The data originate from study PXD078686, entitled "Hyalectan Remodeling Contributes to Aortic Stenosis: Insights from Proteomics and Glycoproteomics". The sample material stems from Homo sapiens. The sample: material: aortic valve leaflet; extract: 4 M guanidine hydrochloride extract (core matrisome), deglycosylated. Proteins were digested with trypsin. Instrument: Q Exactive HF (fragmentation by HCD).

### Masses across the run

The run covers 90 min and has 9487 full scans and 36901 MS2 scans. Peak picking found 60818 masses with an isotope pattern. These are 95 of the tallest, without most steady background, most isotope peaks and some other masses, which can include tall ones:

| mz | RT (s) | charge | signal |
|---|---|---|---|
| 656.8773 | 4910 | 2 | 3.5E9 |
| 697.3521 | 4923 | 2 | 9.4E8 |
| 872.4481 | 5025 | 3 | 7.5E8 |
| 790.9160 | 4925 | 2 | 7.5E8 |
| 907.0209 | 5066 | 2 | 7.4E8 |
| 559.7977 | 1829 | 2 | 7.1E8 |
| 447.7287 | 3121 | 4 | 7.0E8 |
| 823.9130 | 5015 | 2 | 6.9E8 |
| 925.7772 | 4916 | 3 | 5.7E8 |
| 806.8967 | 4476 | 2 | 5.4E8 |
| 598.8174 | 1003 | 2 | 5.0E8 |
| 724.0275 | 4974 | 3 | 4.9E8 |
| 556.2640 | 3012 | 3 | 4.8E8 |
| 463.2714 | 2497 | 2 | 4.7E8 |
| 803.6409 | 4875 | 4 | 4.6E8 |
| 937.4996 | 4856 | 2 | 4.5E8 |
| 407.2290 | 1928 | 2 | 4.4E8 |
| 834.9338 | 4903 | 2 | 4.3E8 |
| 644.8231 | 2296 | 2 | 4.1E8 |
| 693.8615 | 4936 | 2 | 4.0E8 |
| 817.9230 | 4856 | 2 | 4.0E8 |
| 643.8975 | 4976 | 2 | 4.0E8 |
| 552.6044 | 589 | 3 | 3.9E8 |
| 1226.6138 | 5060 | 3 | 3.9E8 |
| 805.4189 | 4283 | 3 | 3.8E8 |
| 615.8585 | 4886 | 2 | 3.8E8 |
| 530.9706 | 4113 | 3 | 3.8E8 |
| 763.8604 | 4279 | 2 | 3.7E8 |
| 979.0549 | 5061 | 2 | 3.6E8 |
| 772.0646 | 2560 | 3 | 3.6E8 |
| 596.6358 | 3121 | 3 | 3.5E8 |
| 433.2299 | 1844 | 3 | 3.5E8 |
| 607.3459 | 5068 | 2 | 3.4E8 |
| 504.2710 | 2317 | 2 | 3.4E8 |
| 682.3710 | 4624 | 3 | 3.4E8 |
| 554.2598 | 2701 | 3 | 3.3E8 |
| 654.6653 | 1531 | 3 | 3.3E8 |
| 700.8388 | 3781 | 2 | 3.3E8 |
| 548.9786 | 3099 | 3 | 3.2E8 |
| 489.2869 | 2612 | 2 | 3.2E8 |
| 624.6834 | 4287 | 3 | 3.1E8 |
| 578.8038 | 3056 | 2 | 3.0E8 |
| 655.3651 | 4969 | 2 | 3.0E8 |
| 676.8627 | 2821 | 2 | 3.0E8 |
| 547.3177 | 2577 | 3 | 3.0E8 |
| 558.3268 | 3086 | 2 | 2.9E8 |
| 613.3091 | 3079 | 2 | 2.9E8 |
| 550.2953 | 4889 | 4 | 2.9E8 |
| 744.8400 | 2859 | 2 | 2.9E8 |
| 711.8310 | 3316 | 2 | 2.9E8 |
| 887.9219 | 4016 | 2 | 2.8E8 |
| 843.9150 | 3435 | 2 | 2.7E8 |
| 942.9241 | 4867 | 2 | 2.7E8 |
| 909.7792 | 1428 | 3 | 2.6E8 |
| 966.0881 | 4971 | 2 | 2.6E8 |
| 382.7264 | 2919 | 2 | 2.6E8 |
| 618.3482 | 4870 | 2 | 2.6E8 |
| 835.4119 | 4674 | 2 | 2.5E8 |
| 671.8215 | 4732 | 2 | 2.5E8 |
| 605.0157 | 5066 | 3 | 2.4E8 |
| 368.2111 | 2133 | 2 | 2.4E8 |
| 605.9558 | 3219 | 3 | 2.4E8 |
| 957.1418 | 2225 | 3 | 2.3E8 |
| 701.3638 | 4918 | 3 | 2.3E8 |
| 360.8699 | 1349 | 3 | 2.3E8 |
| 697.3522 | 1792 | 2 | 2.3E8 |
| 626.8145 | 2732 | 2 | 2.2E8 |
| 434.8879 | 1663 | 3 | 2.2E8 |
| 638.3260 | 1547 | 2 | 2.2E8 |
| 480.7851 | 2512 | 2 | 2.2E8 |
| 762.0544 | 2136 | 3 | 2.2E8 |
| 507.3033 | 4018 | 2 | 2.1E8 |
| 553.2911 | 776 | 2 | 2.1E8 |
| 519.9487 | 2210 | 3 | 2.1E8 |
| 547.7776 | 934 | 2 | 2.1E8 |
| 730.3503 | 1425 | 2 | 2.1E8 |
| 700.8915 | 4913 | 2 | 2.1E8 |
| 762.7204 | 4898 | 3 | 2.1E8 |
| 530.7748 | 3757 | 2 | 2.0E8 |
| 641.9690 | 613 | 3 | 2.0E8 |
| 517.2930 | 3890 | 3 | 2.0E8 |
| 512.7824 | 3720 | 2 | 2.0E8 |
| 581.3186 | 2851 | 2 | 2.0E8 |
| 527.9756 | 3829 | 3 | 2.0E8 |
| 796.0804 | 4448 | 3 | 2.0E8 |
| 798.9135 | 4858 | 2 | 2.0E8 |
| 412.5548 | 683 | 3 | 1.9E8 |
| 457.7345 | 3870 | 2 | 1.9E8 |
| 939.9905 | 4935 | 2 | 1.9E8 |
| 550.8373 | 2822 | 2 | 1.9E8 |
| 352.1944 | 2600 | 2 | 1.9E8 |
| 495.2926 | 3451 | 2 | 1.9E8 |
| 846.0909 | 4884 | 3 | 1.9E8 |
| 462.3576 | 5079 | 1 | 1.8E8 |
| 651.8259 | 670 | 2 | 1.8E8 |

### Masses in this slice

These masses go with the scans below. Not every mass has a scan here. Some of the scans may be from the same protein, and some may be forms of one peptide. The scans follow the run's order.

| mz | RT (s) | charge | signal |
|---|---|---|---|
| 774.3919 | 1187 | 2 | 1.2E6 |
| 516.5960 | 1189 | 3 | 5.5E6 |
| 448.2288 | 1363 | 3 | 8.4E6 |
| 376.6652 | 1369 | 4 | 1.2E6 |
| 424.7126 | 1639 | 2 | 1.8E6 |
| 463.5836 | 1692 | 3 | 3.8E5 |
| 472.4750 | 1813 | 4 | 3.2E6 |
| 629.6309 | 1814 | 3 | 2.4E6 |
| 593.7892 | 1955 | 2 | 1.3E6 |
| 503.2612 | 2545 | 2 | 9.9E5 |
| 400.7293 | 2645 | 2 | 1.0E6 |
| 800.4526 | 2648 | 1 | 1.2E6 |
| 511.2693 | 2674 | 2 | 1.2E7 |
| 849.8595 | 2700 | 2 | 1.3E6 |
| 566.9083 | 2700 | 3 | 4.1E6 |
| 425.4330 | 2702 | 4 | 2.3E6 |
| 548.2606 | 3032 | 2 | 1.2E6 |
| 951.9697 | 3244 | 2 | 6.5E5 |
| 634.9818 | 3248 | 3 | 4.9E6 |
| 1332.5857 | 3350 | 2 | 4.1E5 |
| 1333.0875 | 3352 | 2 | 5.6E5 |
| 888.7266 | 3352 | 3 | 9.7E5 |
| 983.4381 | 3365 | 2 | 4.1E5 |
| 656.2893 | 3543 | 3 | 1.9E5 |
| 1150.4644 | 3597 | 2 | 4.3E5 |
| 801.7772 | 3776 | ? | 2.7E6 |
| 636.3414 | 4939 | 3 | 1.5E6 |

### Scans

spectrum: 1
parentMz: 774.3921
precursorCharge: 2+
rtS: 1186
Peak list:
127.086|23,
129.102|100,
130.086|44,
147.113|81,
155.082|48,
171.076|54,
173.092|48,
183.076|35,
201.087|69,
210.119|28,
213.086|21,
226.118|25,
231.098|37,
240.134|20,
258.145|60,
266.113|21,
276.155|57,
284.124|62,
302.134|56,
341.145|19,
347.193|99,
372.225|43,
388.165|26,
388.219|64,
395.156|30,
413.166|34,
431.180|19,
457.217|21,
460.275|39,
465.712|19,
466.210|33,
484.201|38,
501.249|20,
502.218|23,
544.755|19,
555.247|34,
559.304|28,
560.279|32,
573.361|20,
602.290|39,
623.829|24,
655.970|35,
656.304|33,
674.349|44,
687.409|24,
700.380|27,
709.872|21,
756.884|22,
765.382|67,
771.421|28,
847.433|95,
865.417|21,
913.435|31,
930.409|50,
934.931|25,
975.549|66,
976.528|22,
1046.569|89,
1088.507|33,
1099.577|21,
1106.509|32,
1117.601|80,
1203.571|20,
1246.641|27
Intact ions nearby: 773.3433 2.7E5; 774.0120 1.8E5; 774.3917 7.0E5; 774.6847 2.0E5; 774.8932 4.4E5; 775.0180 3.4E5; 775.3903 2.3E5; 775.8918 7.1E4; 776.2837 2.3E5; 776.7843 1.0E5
Hits:
#1 EATEAAKC[+57.0215]NLLAEK - confident
Protein: Alpha-2-HS-glycoprotein (AHSG, P02765)
Peaks accounted for: 129.102 y1-H2O+ | 130.086 y1-NH3+ | 147.113 y1+ | 173.092 a2+ | 183.076 b2-H2O+ | 201.087 b2+ | 213.086 internal TE-H2O | 231.098 internal TE | 258.145 y2-H2O+ | 276.155 y2+ | 284.124 b3-H2O+ | 302.134 b3+ | 347.193 y3+ | 388.165 internal C[+57.0215]NL | 413.166 b4-H2O+ | 431.180 b4+ | 460.275 y4+ | 484.201 b5-H2O+ | 501.249 internal C[+57.0215]NLL | 502.218 b5+ | 544.755 b10++ | 555.247 b6-H2O+ | 559.304 y10++ | 573.361 y5+ | 623.829 y11++ | 674.349 y12++ | 687.409 y6+ | 709.872 y13++ | 765.382 parent-H2O++ | 847.433 y7+ | 1046.569 y9+ | 1088.507 b10+ | 1099.577 y10-H2O+ | 1117.601 y10+ | 1246.641 y11+

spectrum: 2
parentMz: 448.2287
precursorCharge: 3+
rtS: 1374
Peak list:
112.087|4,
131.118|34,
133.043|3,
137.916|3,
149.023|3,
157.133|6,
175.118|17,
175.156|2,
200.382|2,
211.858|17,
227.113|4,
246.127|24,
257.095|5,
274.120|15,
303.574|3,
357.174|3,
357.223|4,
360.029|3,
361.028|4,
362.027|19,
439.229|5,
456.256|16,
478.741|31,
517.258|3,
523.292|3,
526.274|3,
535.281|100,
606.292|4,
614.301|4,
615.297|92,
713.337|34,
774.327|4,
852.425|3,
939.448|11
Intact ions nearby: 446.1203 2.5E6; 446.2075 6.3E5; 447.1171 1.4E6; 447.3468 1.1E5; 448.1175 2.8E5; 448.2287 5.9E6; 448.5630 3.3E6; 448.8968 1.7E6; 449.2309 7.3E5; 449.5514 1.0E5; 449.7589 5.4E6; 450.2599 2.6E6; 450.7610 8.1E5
Hits:
#1 LC[+57.0215]LSRPC[+57.0215]PPSR - confident
Protein: CCN family member 5 (CCN5, O76076)
Peaks accounted for: 112.087 imm(R-NH3) | 133.043 imm(C(cam)) | 175.118 y1+ | 246.127 a2+ | 274.120 b2+ | 357.174 y6++ | 357.223 internal LSR | 439.229 y4-NH3+ | 456.256 y4+ | 478.741 y8++ | 517.258 internal C[+57.0215]LSR | 526.274 y9-H2O++ | 535.281 y9++ | 606.292 y10-H2O++ | 615.297 y10++ | 713.337 y6+ | 939.448 y8-NH3+

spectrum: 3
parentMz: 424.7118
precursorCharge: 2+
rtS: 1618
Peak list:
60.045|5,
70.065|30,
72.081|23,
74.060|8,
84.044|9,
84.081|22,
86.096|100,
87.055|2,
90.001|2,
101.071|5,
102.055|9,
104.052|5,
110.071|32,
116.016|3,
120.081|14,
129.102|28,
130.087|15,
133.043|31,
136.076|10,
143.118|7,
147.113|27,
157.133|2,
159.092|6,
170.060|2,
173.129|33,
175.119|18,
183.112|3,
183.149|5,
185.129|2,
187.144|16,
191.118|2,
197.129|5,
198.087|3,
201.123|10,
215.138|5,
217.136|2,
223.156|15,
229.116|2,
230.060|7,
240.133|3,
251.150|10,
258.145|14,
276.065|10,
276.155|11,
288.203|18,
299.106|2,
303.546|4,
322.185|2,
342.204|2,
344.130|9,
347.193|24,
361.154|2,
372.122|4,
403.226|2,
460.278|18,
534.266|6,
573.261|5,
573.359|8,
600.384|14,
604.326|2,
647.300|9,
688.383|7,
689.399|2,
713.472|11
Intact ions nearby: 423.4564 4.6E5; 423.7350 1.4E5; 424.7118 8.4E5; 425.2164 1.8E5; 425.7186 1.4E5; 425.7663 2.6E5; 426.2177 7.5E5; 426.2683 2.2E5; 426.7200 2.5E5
Compared with scan 1, the neutral mass is about 699.36 Da lighter. Recurring here: that scan's y1+, y2+, y3+, y4+ and y5+.
Hits:
#1 C[+57.0215]N[+0.9840]LLAEK - confident
Protein: Alpha-2-HS-glycoprotein (AHSG, P02765)
Peaks accounted for: 84.044 imm(E-H2O) | 84.081 imm(K-NH3) | 86.096 imm(L/I) | 102.055 imm(E) | 129.102 y1-H2O+ | 130.087 y1-NH3+ | 133.043 a1+ | 147.113 y1+ | 258.145 y2-H2O+ | 276.065 b2+ | 276.155 y2+ | 342.204 internal N[+0.9840]LL | 347.193 y3+ | 361.154 a3+ | 372.122 b3-NH3+ | 460.278 y4+ | 573.261 b5+ | 573.359 y5+ | 688.383 y6+

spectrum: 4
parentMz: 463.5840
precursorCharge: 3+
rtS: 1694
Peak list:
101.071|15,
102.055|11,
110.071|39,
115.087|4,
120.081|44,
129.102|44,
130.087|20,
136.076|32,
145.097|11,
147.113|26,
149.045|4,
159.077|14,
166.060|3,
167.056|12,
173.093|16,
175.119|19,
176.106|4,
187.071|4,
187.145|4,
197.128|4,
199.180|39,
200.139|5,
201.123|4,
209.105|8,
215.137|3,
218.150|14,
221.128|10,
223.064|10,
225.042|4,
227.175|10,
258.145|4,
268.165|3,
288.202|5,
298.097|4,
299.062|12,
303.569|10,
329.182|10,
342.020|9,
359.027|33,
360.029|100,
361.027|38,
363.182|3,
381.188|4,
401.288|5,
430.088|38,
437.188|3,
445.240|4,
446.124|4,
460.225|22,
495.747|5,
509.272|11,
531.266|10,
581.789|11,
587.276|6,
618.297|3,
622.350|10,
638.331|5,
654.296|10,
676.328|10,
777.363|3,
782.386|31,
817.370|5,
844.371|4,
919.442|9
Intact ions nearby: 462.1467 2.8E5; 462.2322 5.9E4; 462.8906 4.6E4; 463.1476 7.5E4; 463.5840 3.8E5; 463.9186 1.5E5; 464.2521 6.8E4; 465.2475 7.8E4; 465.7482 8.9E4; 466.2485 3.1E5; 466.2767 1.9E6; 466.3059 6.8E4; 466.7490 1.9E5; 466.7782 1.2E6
Hits:
#1 ILTAAHC[+57.0215]LYQAK - confident
Protein: Coagulation factor X (F10, P00742)
Peaks accounted for: 101.071 imm(Q) | 110.071 imm(H) | 129.102 y1-H2O+ | 130.087 y1-NH3+ | 136.076 imm(Y) | 147.113 y1+ | 199.180 a2+ | 200.139 y2-H2O+ | 201.123 y2-NH3+ | 218.150 y2+ | 227.175 b2+ | 329.182 y3-NH3+ | 381.188 internal TAAH | 437.188 internal C[+57.0215]LY | 460.225 y7++ | 495.747 y8++ | 509.272 y4+ | 531.266 y9++ | 581.789 y10++ | 622.350 y5+ | 638.331 y11++ | 782.386 y6+ | 919.442 y7+

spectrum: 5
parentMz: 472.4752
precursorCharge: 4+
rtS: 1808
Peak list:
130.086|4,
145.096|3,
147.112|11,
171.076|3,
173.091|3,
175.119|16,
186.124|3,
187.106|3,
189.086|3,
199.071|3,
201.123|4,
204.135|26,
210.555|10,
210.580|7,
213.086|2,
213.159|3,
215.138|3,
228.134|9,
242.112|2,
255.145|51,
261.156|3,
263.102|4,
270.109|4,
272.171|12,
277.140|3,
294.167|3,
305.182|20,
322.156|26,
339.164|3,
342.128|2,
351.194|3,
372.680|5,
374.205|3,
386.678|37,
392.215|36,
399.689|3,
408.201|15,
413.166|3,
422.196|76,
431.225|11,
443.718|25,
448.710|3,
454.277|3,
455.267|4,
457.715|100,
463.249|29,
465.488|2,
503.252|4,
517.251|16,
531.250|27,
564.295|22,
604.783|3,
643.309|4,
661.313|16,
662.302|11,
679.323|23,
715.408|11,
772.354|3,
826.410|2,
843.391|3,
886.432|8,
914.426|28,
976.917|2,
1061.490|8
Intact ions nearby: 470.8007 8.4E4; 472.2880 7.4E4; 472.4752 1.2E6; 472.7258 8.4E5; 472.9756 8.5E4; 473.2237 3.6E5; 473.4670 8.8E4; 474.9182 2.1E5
Hits:
#1 HRHPDEAAFFDTASTGK - confident
Protein: Fibrinogen alpha chain (FGA, P02671)
Peaks accounted for: 130.086 y1-NH3+ | 145.096 internal TA-CO | 147.112 y1+ | 171.076 internal ST-H2O | 173.091 internal TA | 186.124 y2-H2O+ | 187.106 y2-NH3+ | 189.086 internal ST | 204.135 y2+ | 213.086 internal PD | 263.102 internal FD | 277.140 b2-NH3+ | 294.167 b2+ | 305.182 y3+ | 322.156 b5++ | 342.128 internal PDE | 374.205 y4-H2O+ | 386.678 b6++ | 392.215 y4+ | 413.166 internal PDEA | 422.196 b7++ | 431.225 b3+ | 448.710 b8-H2O++ | 457.715 b8++ | 463.249 y5+ | 531.250 b9++ | 564.295 y6+ | 604.783 b10++ | 643.309 b5+ | 661.313 y7-H2O+ | 662.302 b11++ | 679.323 y7+ | 772.354 b6+ | 843.391 b7+ | 886.432 a8+ | 914.426 b8+ | 1061.490 b9+

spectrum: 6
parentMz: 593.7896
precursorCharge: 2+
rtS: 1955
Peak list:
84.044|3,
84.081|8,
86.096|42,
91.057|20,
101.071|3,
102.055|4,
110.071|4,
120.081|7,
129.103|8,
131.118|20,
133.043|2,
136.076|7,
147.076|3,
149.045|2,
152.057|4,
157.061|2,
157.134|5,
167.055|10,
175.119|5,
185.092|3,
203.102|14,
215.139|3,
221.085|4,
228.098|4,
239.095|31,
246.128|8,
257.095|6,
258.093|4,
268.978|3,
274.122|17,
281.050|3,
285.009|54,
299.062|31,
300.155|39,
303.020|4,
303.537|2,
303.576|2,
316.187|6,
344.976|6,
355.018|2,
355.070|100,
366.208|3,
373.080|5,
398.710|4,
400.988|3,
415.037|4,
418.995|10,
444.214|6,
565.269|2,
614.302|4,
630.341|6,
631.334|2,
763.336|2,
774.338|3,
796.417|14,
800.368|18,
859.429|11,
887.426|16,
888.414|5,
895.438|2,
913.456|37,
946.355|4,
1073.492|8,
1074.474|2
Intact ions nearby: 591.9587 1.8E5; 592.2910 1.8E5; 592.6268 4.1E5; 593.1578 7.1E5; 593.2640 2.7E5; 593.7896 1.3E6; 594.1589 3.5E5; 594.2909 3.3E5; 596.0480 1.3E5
Hits:
#1 LC[+57.0215]LSRPC[+57.0215]PPS - confident
Protein: CCN family member 5 (CCN5, O76076)
Peaks accounted for: 86.096 imm(L/I) | 133.043 imm(C(cam)) | 185.092 y2-H2O+ | 203.102 y2+ | 246.128 a2+ | 274.122 b2+ | 300.155 y3+ | 444.214 b7++ | 630.341 b5+ | 800.368 y7+ | 859.429 a7+ | 887.426 b7+ | 895.438 y8-H2O+ | 913.456 y8+ | 1073.492 y9+

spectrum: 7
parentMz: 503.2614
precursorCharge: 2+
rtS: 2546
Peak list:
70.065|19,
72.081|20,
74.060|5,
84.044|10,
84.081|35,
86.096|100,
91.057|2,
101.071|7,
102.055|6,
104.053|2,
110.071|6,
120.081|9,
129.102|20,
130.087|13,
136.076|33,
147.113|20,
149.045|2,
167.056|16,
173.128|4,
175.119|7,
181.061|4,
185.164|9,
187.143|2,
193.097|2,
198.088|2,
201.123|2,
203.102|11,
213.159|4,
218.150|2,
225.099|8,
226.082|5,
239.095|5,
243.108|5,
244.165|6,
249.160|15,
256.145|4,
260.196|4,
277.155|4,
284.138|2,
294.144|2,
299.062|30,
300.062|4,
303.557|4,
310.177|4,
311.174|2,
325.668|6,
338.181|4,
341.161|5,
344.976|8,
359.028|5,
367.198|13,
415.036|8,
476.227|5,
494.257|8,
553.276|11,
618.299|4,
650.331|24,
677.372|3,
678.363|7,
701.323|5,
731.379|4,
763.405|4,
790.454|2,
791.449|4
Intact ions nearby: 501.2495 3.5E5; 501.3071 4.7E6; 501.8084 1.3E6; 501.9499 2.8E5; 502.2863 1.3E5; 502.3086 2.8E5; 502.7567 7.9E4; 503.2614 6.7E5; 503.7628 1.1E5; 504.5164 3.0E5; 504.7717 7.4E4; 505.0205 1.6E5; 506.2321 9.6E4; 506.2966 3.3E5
Hits:
#1 QNLPWGYK - confident
Protein: Alpha-2-HS-glycoprotein (AHSG, P02765)
Peaks accounted for: 70.065 imm(P) | 84.044 imm(Q-NH3) | 84.081 imm(K-NH3) | 86.096 imm(L/I) | 101.071 a1+ | 129.102 y1-H2O+ | 130.087 y1-NH3+ | 136.076 imm(Y) | 147.113 y1+ | 225.099 b2-H2O+ | 226.082 b2-NH3+ | 243.108 b2+ | 256.145 internal PW-CO | 284.138 internal PW | 310.177 y2+ | 325.668 y5++ | 338.181 b3-H2O+ | 341.161 internal PWG | 367.198 y3+ | 494.257 parent-H2O++ | 553.276 y4+ | 650.331 y5+ | 763.405 y6+

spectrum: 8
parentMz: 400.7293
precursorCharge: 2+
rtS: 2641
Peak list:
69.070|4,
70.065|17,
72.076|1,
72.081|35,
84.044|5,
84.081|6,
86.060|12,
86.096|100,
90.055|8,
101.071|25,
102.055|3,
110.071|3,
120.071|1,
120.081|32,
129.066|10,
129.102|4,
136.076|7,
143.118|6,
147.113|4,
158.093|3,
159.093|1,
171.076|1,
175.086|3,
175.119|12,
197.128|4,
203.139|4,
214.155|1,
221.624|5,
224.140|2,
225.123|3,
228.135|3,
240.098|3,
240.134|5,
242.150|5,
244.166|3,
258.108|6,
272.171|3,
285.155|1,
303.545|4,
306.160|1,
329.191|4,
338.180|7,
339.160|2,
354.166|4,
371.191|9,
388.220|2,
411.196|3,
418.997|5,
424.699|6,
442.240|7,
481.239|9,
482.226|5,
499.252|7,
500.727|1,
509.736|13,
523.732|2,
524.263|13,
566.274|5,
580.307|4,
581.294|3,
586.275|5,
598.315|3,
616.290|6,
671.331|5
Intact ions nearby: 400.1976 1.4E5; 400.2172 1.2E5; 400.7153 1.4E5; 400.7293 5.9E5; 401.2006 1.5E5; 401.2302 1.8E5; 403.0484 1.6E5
Hits:
#1 QLEQVIA - probable
Protein: Fibrinogen alpha chain (FGA, P02671) (or a close relative)
Peaks accounted for: 72.081 imm(V) | 84.044 imm(E-H2O) | 86.096 imm(L/I) | 90.055 y1+ | 101.071 a1+ | 102.055 imm(E) | 203.139 y2+ | 214.155 a2+ | 224.140 b2-H2O+ | 225.123 b2-NH3+ | 228.135 internal QV | 240.098 internal EQ-H2O | 242.150 b2+ | 258.108 internal EQ | 354.166 b3-NH3+ | 371.191 b3+ | 481.239 b4-H2O+ | 482.226 b4-NH3+ | 499.252 b4+ | 580.307 b5-H2O+ | 581.294 b5-NH3+ | 598.315 b5+

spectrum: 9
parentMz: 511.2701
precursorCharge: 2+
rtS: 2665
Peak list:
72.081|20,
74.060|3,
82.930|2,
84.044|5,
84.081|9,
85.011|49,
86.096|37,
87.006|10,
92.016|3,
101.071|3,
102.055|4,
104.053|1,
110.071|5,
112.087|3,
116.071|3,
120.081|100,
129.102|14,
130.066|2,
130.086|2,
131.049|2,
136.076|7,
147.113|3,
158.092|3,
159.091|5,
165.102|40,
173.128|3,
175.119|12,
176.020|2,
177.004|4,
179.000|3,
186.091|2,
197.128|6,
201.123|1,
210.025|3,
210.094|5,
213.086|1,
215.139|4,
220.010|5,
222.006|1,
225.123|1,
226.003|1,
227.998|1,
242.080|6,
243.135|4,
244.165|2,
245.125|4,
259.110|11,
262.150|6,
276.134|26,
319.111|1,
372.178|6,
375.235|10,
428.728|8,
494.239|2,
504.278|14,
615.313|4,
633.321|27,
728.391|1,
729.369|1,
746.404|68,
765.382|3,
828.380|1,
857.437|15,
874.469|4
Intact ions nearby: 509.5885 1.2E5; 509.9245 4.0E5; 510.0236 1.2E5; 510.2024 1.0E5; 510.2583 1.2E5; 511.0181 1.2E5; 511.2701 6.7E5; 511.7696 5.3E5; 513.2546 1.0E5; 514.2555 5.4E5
Hits:
#1 FQLEEISR - confident
Protein: Alpha-2-HS-glycoprotein (AHSG, P02765)
Peaks accounted for: 84.044 imm(E-H2O) | 86.096 imm(L/I) | 101.071 imm(Q) | 102.055 imm(E) | 112.087 imm(R-NH3) | 120.081 imm(F) | 158.092 y1-NH3+ | 173.128 internal IS-CO | 175.119 y1+ | 201.123 internal IS | 215.139 internal LE-CO | 225.123 internal LE-H2O | 243.135 internal LE | 245.125 y2-NH3+ | 259.110 b2-NH3+ | 262.150 y2+ | 276.134 b2+ | 372.178 internal LEE | 375.235 y3+ | 428.728 y7-H2O++ | 504.278 y4+ | 615.313 y5-H2O+ | 633.321 y5+ | 728.391 y6-H2O+ | 746.404 y6+ | 857.437 y7-NH3+ | 874.469 y7+

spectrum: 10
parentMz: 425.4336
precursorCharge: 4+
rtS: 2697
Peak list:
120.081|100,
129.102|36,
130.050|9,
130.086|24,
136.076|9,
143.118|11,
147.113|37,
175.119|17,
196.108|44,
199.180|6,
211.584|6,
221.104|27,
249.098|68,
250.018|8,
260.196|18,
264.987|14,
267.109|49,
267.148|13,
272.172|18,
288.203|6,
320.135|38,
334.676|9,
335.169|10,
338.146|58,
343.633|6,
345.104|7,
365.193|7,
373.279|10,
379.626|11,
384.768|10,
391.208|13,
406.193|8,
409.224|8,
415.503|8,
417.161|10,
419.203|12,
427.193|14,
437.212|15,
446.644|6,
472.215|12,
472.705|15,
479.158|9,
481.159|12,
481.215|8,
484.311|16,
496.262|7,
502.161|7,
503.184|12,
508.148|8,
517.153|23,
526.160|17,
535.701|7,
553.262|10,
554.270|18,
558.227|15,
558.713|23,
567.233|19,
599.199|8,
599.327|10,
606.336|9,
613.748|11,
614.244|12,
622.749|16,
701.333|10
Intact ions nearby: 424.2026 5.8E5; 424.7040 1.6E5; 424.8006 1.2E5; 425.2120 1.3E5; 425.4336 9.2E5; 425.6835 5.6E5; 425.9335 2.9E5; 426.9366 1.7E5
Hits:
#1 EHAVEGDC[+57.0215]DFQLLK, carrying a calcium ion in place of two protons (+37.947 Da) at an undetermined site - probable
Protein: Alpha-2-HS-glycoprotein (AHSG, P02765)
Peaks accounted for: 120.081 imm(F) | 129.102 y1-H2O+ | 130.086 y1-NH3+ | 147.113 y1+ | 249.098 b2-H2O+ | 260.196 y2+ | 267.109 b2+ | 320.135 b3-H2O+ | 338.146 b3+ | 373.279 y3+ | 419.203 b4-H2O+ | 437.212 b4+ | 472.705 y7-NH3++ | 481.215 y7++ | 484.311 y4-NH3+ | 517.153 b9-H2O++ | 526.160 b9++ | 558.227 y9-H2O++ | 558.713 y9-NH3++ | 567.233 y9++ | 622.749 y10-H2O++

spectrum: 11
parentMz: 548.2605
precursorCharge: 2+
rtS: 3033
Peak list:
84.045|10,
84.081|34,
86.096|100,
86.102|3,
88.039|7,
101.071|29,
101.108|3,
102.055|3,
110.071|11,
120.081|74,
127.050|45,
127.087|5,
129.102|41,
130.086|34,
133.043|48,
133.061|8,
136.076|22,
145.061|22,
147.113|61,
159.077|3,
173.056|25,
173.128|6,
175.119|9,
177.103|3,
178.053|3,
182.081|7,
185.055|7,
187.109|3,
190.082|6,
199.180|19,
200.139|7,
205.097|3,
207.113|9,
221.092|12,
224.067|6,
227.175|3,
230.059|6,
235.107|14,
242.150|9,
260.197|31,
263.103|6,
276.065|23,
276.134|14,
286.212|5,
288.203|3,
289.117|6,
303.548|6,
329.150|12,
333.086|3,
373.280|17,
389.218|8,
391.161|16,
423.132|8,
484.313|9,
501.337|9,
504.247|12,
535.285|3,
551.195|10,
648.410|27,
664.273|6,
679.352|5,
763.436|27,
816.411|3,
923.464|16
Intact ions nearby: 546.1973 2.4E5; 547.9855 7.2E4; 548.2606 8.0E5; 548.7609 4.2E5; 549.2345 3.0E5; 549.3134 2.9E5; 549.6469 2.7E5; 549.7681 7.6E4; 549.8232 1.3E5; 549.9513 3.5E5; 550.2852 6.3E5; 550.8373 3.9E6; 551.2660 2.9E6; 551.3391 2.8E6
Relative to scan 10, the neutral mass is about 603.20 Da lighter. Recurring here: that scan's y1+, y2+ and y3+.
Hits:
#1 GDC[+57.0215]DFQLLK - confident
Protein: Alpha-2-HS-glycoprotein (AHSG, P02765)
Peaks accounted for: 84.045 imm(Q-NH3) | 84.081 imm(K-NH3) | 86.096 imm(L/I) | 88.039 imm(D) | 101.071 imm(Q) | 101.108 imm(K) | 120.081 imm(F) | 129.102 y1-H2O+ | 130.086 y1-NH3+ | 133.043 imm(C(cam)) | 145.061 a2+ | 147.113 y1+ | 173.056 b2+ | 199.180 internal LL-CO | 227.175 internal LL | 235.107 internal DF-CO | 242.150 internal QL | 260.197 y2+ | 263.103 internal DF | 276.065 internal DC[+57.0215] | 276.134 internal FQ | 333.086 b3+ | 373.280 y3+ | 389.218 internal FQL | 391.161 internal DFQ | 423.132 internal C[+57.0215]DF | 484.313 y4-NH3+ | 501.337 y4+ | 504.247 internal DFQL | 551.195 internal C[+57.0215]DFQ | 648.410 y5+ | 763.436 y6+ | 923.464 y7+

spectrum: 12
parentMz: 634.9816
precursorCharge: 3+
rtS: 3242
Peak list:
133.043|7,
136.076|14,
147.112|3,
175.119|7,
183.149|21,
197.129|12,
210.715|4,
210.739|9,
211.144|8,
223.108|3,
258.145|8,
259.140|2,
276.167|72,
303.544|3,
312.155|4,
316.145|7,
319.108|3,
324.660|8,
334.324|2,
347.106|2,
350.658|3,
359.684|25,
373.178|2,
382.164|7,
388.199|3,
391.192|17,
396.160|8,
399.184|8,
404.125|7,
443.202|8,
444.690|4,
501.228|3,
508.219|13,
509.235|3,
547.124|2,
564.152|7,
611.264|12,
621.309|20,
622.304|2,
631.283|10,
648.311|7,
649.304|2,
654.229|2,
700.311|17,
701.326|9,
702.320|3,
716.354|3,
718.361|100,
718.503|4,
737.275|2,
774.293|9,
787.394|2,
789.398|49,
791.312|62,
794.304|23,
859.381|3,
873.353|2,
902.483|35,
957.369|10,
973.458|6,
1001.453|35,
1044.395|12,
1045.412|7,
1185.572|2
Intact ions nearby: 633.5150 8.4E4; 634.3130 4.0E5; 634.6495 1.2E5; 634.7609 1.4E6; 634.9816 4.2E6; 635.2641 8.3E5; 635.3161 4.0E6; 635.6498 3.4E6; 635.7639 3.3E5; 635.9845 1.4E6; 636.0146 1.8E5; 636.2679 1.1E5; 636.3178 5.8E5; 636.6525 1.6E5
Hits:
#1 KVC[+57.0215]QDC[+57.0215]PLLAPLN[+0.9840]DTR picked at isotope +2 - probable
Protein: Alpha-2-HS-glycoprotein (AHSG, P02765)
Peaks accounted for: 133.043 imm(C(cam)) | 175.119 y1+ | 211.144 b2-NH3+ | 259.140 y2-NH3+ | 276.167 y2+ | 316.145 b5++ | 373.178 y3-H2O+ | 388.199 b3+ | 391.192 y3+ | 396.160 b6++ | 404.125 internal C[+57.0215]QD | 444.690 b7++ | 501.228 b8++ | 564.152 internal C[+57.0215]QDC[+57.0215] | 631.283 b5+ | 716.354 y6+ | 774.293 b6-NH3+ | 787.394 y7+ | 791.312 b6+ | 973.458 a8+ | 1001.453 b8+ | 1185.572 b10+

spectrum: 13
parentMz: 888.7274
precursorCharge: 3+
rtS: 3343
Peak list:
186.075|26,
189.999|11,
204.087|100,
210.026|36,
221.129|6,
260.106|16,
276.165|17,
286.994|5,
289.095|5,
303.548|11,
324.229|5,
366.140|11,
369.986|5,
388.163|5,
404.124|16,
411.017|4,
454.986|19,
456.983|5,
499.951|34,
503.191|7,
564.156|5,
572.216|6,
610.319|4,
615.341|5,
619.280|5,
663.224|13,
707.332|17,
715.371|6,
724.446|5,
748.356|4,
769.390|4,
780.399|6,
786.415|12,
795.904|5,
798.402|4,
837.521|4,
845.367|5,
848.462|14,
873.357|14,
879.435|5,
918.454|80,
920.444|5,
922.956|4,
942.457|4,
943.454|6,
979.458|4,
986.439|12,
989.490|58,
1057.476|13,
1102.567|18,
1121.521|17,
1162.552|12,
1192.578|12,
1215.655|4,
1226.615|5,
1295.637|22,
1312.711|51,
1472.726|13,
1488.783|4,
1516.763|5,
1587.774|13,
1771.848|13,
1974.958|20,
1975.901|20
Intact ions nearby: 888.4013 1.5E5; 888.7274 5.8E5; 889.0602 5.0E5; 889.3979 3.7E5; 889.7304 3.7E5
Hits: no reliable match

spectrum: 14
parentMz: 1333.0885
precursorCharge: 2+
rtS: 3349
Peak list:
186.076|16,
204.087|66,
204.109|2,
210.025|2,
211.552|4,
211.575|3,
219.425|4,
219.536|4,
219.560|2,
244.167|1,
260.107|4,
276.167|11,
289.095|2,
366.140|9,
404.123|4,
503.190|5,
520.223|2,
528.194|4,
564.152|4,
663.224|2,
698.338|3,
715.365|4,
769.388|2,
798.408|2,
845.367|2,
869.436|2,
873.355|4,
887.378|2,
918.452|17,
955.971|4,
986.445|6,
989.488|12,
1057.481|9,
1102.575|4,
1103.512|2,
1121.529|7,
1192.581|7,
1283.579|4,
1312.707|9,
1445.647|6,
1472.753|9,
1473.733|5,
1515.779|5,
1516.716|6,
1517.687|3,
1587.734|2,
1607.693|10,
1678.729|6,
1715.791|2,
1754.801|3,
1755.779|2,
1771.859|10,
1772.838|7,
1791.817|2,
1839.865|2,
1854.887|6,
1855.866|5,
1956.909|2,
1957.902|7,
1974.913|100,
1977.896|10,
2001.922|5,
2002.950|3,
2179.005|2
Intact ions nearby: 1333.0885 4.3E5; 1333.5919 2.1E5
Hits:
#1 VC[+57.0215]QDC[+57.0215]PLLAPLN[+892.3172]DTR picked at isotope +1 - probable
Protein: Alpha-2-HS-glycoprotein (AHSG, P02765)
Peaks accounted for: 186.076 ox HexNAc-H2O | 204.087 ox HexNAc | 260.107 b2+ | 276.167 y2+ | 289.095 internal C[+57.0215]Q | 366.140 ox HexHexNAc | 404.123 internal C[+57.0215]QD | 503.190 b4+ | 528.194 ox Hex2HexNAc | 564.152 internal C[+57.0215]QDC[+57.0215] | 663.224 b5+ | 698.338 y6-NH3+ | 715.365 y6+ | 769.388 y7-NH3+ | 845.367 a7+ | 873.355 b7+ | 986.445 b8+ | 1057.481 b9+ | 1771.859 Y0+ | 1974.913 Y1+

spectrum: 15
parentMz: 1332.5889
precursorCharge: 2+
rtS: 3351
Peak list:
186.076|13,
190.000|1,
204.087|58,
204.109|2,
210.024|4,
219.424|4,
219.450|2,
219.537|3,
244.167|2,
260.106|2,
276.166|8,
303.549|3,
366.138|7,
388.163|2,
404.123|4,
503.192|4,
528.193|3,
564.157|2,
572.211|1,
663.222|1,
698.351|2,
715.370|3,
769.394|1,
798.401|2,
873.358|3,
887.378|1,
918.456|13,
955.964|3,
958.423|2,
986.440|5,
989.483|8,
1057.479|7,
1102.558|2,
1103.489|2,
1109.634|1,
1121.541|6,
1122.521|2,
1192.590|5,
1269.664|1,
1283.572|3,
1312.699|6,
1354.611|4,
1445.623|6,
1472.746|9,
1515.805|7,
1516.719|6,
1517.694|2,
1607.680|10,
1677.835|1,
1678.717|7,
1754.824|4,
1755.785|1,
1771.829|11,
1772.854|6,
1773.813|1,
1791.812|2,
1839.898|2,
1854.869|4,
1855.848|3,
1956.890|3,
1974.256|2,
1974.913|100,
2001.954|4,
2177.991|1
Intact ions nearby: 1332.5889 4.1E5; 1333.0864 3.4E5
Hits:
#1 VC[+57.0215]QDC[+57.0215]PLLAPLN[+892.3172]DTR - probable
Protein: Alpha-2-HS-glycoprotein (AHSG, P02765)
Peaks accounted for: 186.076 ox HexNAc-H2O | 204.087 ox HexNAc | 260.106 b2+ | 276.166 y2+ | 366.138 ox HexHexNAc | 388.163 b3+ | 404.123 internal C[+57.0215]QD | 503.192 b4+ | 528.193 ox Hex2HexNAc | 564.157 internal C[+57.0215]QDC[+57.0215] | 663.222 b5+ | 698.351 y6-NH3+ | 715.370 y6+ | 873.358 b7+ | 986.440 b8+ | 1057.479 b9+ | 1109.634 y10+ | 1269.664 y11+ | 1771.829 Y0+ | 1974.913 Y1+ | 2177.991 Y2+

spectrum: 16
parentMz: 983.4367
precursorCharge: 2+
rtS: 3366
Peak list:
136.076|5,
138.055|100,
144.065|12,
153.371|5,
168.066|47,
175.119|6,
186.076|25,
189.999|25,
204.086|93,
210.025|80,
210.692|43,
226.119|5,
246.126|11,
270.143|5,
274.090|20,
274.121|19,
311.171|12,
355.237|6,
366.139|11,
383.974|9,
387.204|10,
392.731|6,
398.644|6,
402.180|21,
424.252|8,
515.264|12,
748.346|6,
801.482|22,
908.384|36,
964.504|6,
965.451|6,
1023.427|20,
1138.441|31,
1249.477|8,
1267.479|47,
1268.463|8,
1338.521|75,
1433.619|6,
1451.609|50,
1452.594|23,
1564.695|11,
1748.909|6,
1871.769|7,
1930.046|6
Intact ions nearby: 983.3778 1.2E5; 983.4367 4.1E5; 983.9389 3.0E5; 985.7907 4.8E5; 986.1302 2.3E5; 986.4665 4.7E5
Hits:
#1 GALC[+57.0215]LLAEDDSSC[+57.0215]EVNGR - probable
Protein: CCN family member 5 (CCN5, O76076)
Peaks accounted for: 175.119 y1+ | 387.204 internal LC[+57.0215]L | 402.180 b4+ | 515.264 b5+ | 908.384 y8+ | 1023.427 y9+ | 1138.441 y10+ | 1249.477 y11-H2O+ | 1267.479 y11+ | 1338.521 y12+ | 1451.609 y13+ | 1564.695 y14+

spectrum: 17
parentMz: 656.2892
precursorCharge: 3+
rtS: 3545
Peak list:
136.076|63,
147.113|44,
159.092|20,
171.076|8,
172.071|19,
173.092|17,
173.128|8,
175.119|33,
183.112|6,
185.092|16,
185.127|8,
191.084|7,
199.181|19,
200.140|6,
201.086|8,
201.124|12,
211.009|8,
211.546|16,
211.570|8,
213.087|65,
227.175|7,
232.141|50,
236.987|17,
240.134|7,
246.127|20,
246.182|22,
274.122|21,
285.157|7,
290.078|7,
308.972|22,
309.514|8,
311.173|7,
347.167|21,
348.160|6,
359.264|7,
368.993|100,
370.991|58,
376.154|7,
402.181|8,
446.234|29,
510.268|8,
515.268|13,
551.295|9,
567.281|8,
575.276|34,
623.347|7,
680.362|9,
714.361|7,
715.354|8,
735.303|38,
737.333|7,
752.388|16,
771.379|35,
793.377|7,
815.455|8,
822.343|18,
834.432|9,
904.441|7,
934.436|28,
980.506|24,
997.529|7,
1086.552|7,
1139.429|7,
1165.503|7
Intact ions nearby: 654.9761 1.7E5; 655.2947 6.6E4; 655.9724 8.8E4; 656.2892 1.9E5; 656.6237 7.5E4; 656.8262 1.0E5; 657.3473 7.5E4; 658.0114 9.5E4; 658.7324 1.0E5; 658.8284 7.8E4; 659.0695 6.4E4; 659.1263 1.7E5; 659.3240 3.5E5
Against scan 16, the neutral mass is about 0.99 Da heavier. Recurring here: scan 16's b4+, b5+ and y1+. Moved by the same mass: that scan's y10+ to 1139.429.
Hits:
#1 GALC[+57.0215]LLAEDDSSC[+57.0215]EVN[+0.9840]GR - confident
Protein: CCN family member 5 (CCN5, O76076)
Peaks accounted for: 175.119 y1+ | 232.141 y2+ | 347.167 y3+ | 402.181 b4+ | 446.234 y4+ | 515.268 b5+ | 575.276 y5+ | 735.303 y6+ | 822.343 y7+ | 1139.429 y10+

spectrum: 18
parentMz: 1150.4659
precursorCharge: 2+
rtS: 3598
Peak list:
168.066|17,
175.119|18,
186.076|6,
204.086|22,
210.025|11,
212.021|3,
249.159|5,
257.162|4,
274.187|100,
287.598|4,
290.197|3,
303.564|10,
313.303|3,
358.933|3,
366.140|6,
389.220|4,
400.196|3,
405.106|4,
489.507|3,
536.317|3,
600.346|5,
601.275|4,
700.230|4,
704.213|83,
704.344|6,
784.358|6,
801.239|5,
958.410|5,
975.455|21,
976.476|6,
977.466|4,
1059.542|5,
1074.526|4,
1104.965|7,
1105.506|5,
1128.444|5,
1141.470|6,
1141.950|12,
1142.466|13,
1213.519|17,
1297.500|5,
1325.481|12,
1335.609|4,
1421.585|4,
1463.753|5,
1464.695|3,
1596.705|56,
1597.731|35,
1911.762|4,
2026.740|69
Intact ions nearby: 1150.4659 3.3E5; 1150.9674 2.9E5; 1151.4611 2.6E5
Hits:
#1 C[+39.9949]RC[+57.0215]EDGGFTC[+57.0215]VPLC[+57.0215]SEDVR - unlikely
Protein: CCN family member 5 (CCN5, O76076), if the peptide is right
Peaks accounted for: 175.119 y1+ | 257.162 y2-NH3+ | 274.187 y2+ | 405.106 internal C[+57.0215]ED | 704.213 b5+ | 975.455 y8+ | 1074.526 y9+ | 1141.470 parent-H2O++ | 1141.950 parent-NH3++ | 1325.481 b11+ | 1335.609 y11+ | 1596.705 y14+ | 2026.740 b17+

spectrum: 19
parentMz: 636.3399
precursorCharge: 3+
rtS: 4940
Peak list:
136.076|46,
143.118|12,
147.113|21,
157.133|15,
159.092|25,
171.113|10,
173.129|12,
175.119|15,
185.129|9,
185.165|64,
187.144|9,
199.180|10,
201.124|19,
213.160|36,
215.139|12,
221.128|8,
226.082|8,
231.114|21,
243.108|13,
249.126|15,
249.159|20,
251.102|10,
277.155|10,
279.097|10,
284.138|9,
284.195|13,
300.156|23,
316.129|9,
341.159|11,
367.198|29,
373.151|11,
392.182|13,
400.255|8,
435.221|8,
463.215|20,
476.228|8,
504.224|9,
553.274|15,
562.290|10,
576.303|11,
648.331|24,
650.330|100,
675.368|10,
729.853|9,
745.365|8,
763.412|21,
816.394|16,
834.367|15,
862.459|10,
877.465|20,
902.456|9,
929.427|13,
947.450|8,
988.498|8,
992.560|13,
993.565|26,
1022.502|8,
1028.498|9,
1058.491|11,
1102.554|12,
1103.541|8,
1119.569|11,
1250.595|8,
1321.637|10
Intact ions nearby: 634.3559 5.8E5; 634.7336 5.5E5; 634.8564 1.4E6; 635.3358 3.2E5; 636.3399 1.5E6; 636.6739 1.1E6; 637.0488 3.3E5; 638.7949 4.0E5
Relative to scan 7, the neutral mass is about 901.49 Da heavier. Shared peaks include that scan's y1+, y3+, y4+, y5+ and y6+.
Hits:
#1 LVAIDYINQNLPWGYK - confident
Protein: Alpha-2-HS-glycoprotein (AHSG, P02765)
Peaks accounted for: 136.076 imm(Y) | 143.118 internal VA-CO | 147.113 y1+ | 157.133 internal AI-CO | 159.092 imm(W) | 171.113 internal VA | 185.129 internal AI | 185.165 a2+ | 213.160 b2+ | 243.108 internal NQ | 249.159 internal YI-CO | 251.102 internal DY-CO | 277.155 internal YI | 279.097 internal DY | 284.138 internal PW | 284.195 b3+ | 300.156 internal AID | 341.159 internal PWG | 367.198 y3+ | 392.182 internal IDY | 463.215 internal AIDY | 504.224 internal PWGY | 553.274 y4+ | 650.330 y5+ | 675.368 b6+ | 763.412 y6+ | 877.465 y7+ | 988.498 y8-NH3+ | 1102.554 y9-NH3+ | 1119.569 y9+

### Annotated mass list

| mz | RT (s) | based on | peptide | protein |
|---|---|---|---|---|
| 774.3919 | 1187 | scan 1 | EATEAAKC[+57.0215]NLLAEK | AHSG |
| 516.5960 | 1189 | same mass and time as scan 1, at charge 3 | EATEAAKC[+57.0215]NLLAEK | AHSG |
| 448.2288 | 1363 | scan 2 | LC[+57.0215]LSRPC[+57.0215]PPSR | CCN5 |
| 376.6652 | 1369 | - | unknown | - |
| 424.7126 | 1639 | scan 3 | C[+57.0215]N[+0.9840]LLAEK | AHSG |
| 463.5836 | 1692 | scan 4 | ILTAAHC[+57.0215]LYQAK | F10 |
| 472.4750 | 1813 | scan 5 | HRHPDEAAFFDTASTGK | FGA |
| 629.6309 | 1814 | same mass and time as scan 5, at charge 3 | HRHPDEAAFFDTASTGK | FGA |
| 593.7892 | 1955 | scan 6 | LC[+57.0215]LSRPC[+57.0215]PPS | CCN5 |
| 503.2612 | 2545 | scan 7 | QNLPWGYK | AHSG |
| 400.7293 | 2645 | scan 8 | QLEQVIA | FGA (or a close relative) |
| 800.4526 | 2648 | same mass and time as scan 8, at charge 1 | QLEQVIA | FGA (or a close relative) |
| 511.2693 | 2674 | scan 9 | FQLEEISR | AHSG |
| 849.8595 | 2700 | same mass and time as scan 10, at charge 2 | EHAVEGDC[+57.0215]DFQLLK and a calcium ion in place of two protons (+37.947 Da), position not fixed by the fragments | AHSG |
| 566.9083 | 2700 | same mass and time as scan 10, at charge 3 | EHAVEGDC[+57.0215]DFQLLK with a calcium ion in place of two protons (+37.947 Da); the site is not settled | AHSG |
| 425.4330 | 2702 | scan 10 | EHAVEGDC[+57.0215]DFQLLK, carrying a calcium ion in place of two protons (+37.947 Da) at an undetermined site | AHSG |
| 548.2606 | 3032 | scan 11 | GDC[+57.0215]DFQLLK | AHSG |
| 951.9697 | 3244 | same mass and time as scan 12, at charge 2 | KVC[+57.0215]QDC[+57.0215]PLLAPLN[+0.9840]DTR picked at isotope +2 | AHSG |
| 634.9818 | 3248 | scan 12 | KVC[+57.0215]QDC[+57.0215]PLLAPLN[+0.9840]DTR picked at isotope +2 | AHSG |
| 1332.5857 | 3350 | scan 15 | VC[+57.0215]QDC[+57.0215]PLLAPLN[+892.3172]DTR | AHSG |
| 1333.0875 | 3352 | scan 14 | VC[+57.0215]QDC[+57.0215]PLLAPLN[+892.3172]DTR picked at isotope +1 | AHSG |
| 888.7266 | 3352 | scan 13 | unknown | - |
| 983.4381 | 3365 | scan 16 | GALC[+57.0215]LLAEDDSSC[+57.0215]EVNGR | CCN5 |
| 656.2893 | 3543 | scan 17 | GALC[+57.0215]LLAEDDSSC[+57.0215]EVN[+0.9840]GR | CCN5 |
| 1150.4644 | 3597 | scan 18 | C[+39.9949]RC[+57.0215]EDGGFTC[+57.0215]VPLC[+57.0215]SEDVR (only a guess) | CCN5, if the peptide is right |
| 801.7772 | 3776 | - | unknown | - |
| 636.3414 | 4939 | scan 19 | LVAIDYINQNLPWGYK | AHSG |

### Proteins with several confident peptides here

- Scans 1, 3, 7, 9, 10, 11, 12, 14, 15 and 19: 9 peptides of Alpha-2-HS-glycoprotein (AHSG, P02765). These scans cover residues 42-57, 107-120, 144-159, 180-187 and 212-225 of its 367 residues.
- Scans 2, 6, 16 and 17: 3 peptides of CCN family member 5 (CCN5, O76076). These scans cover residues 88-105 and 231-241 of its 250 residues. Scan 18 may belong here too.
- Scans 5 and 8: 2 peptides of Fibrinogen alpha chain (FGA, P02671). These scans cover residues 203-209 and 511-527 of its 866 residues. 1 of the peptides could also come from a close relative.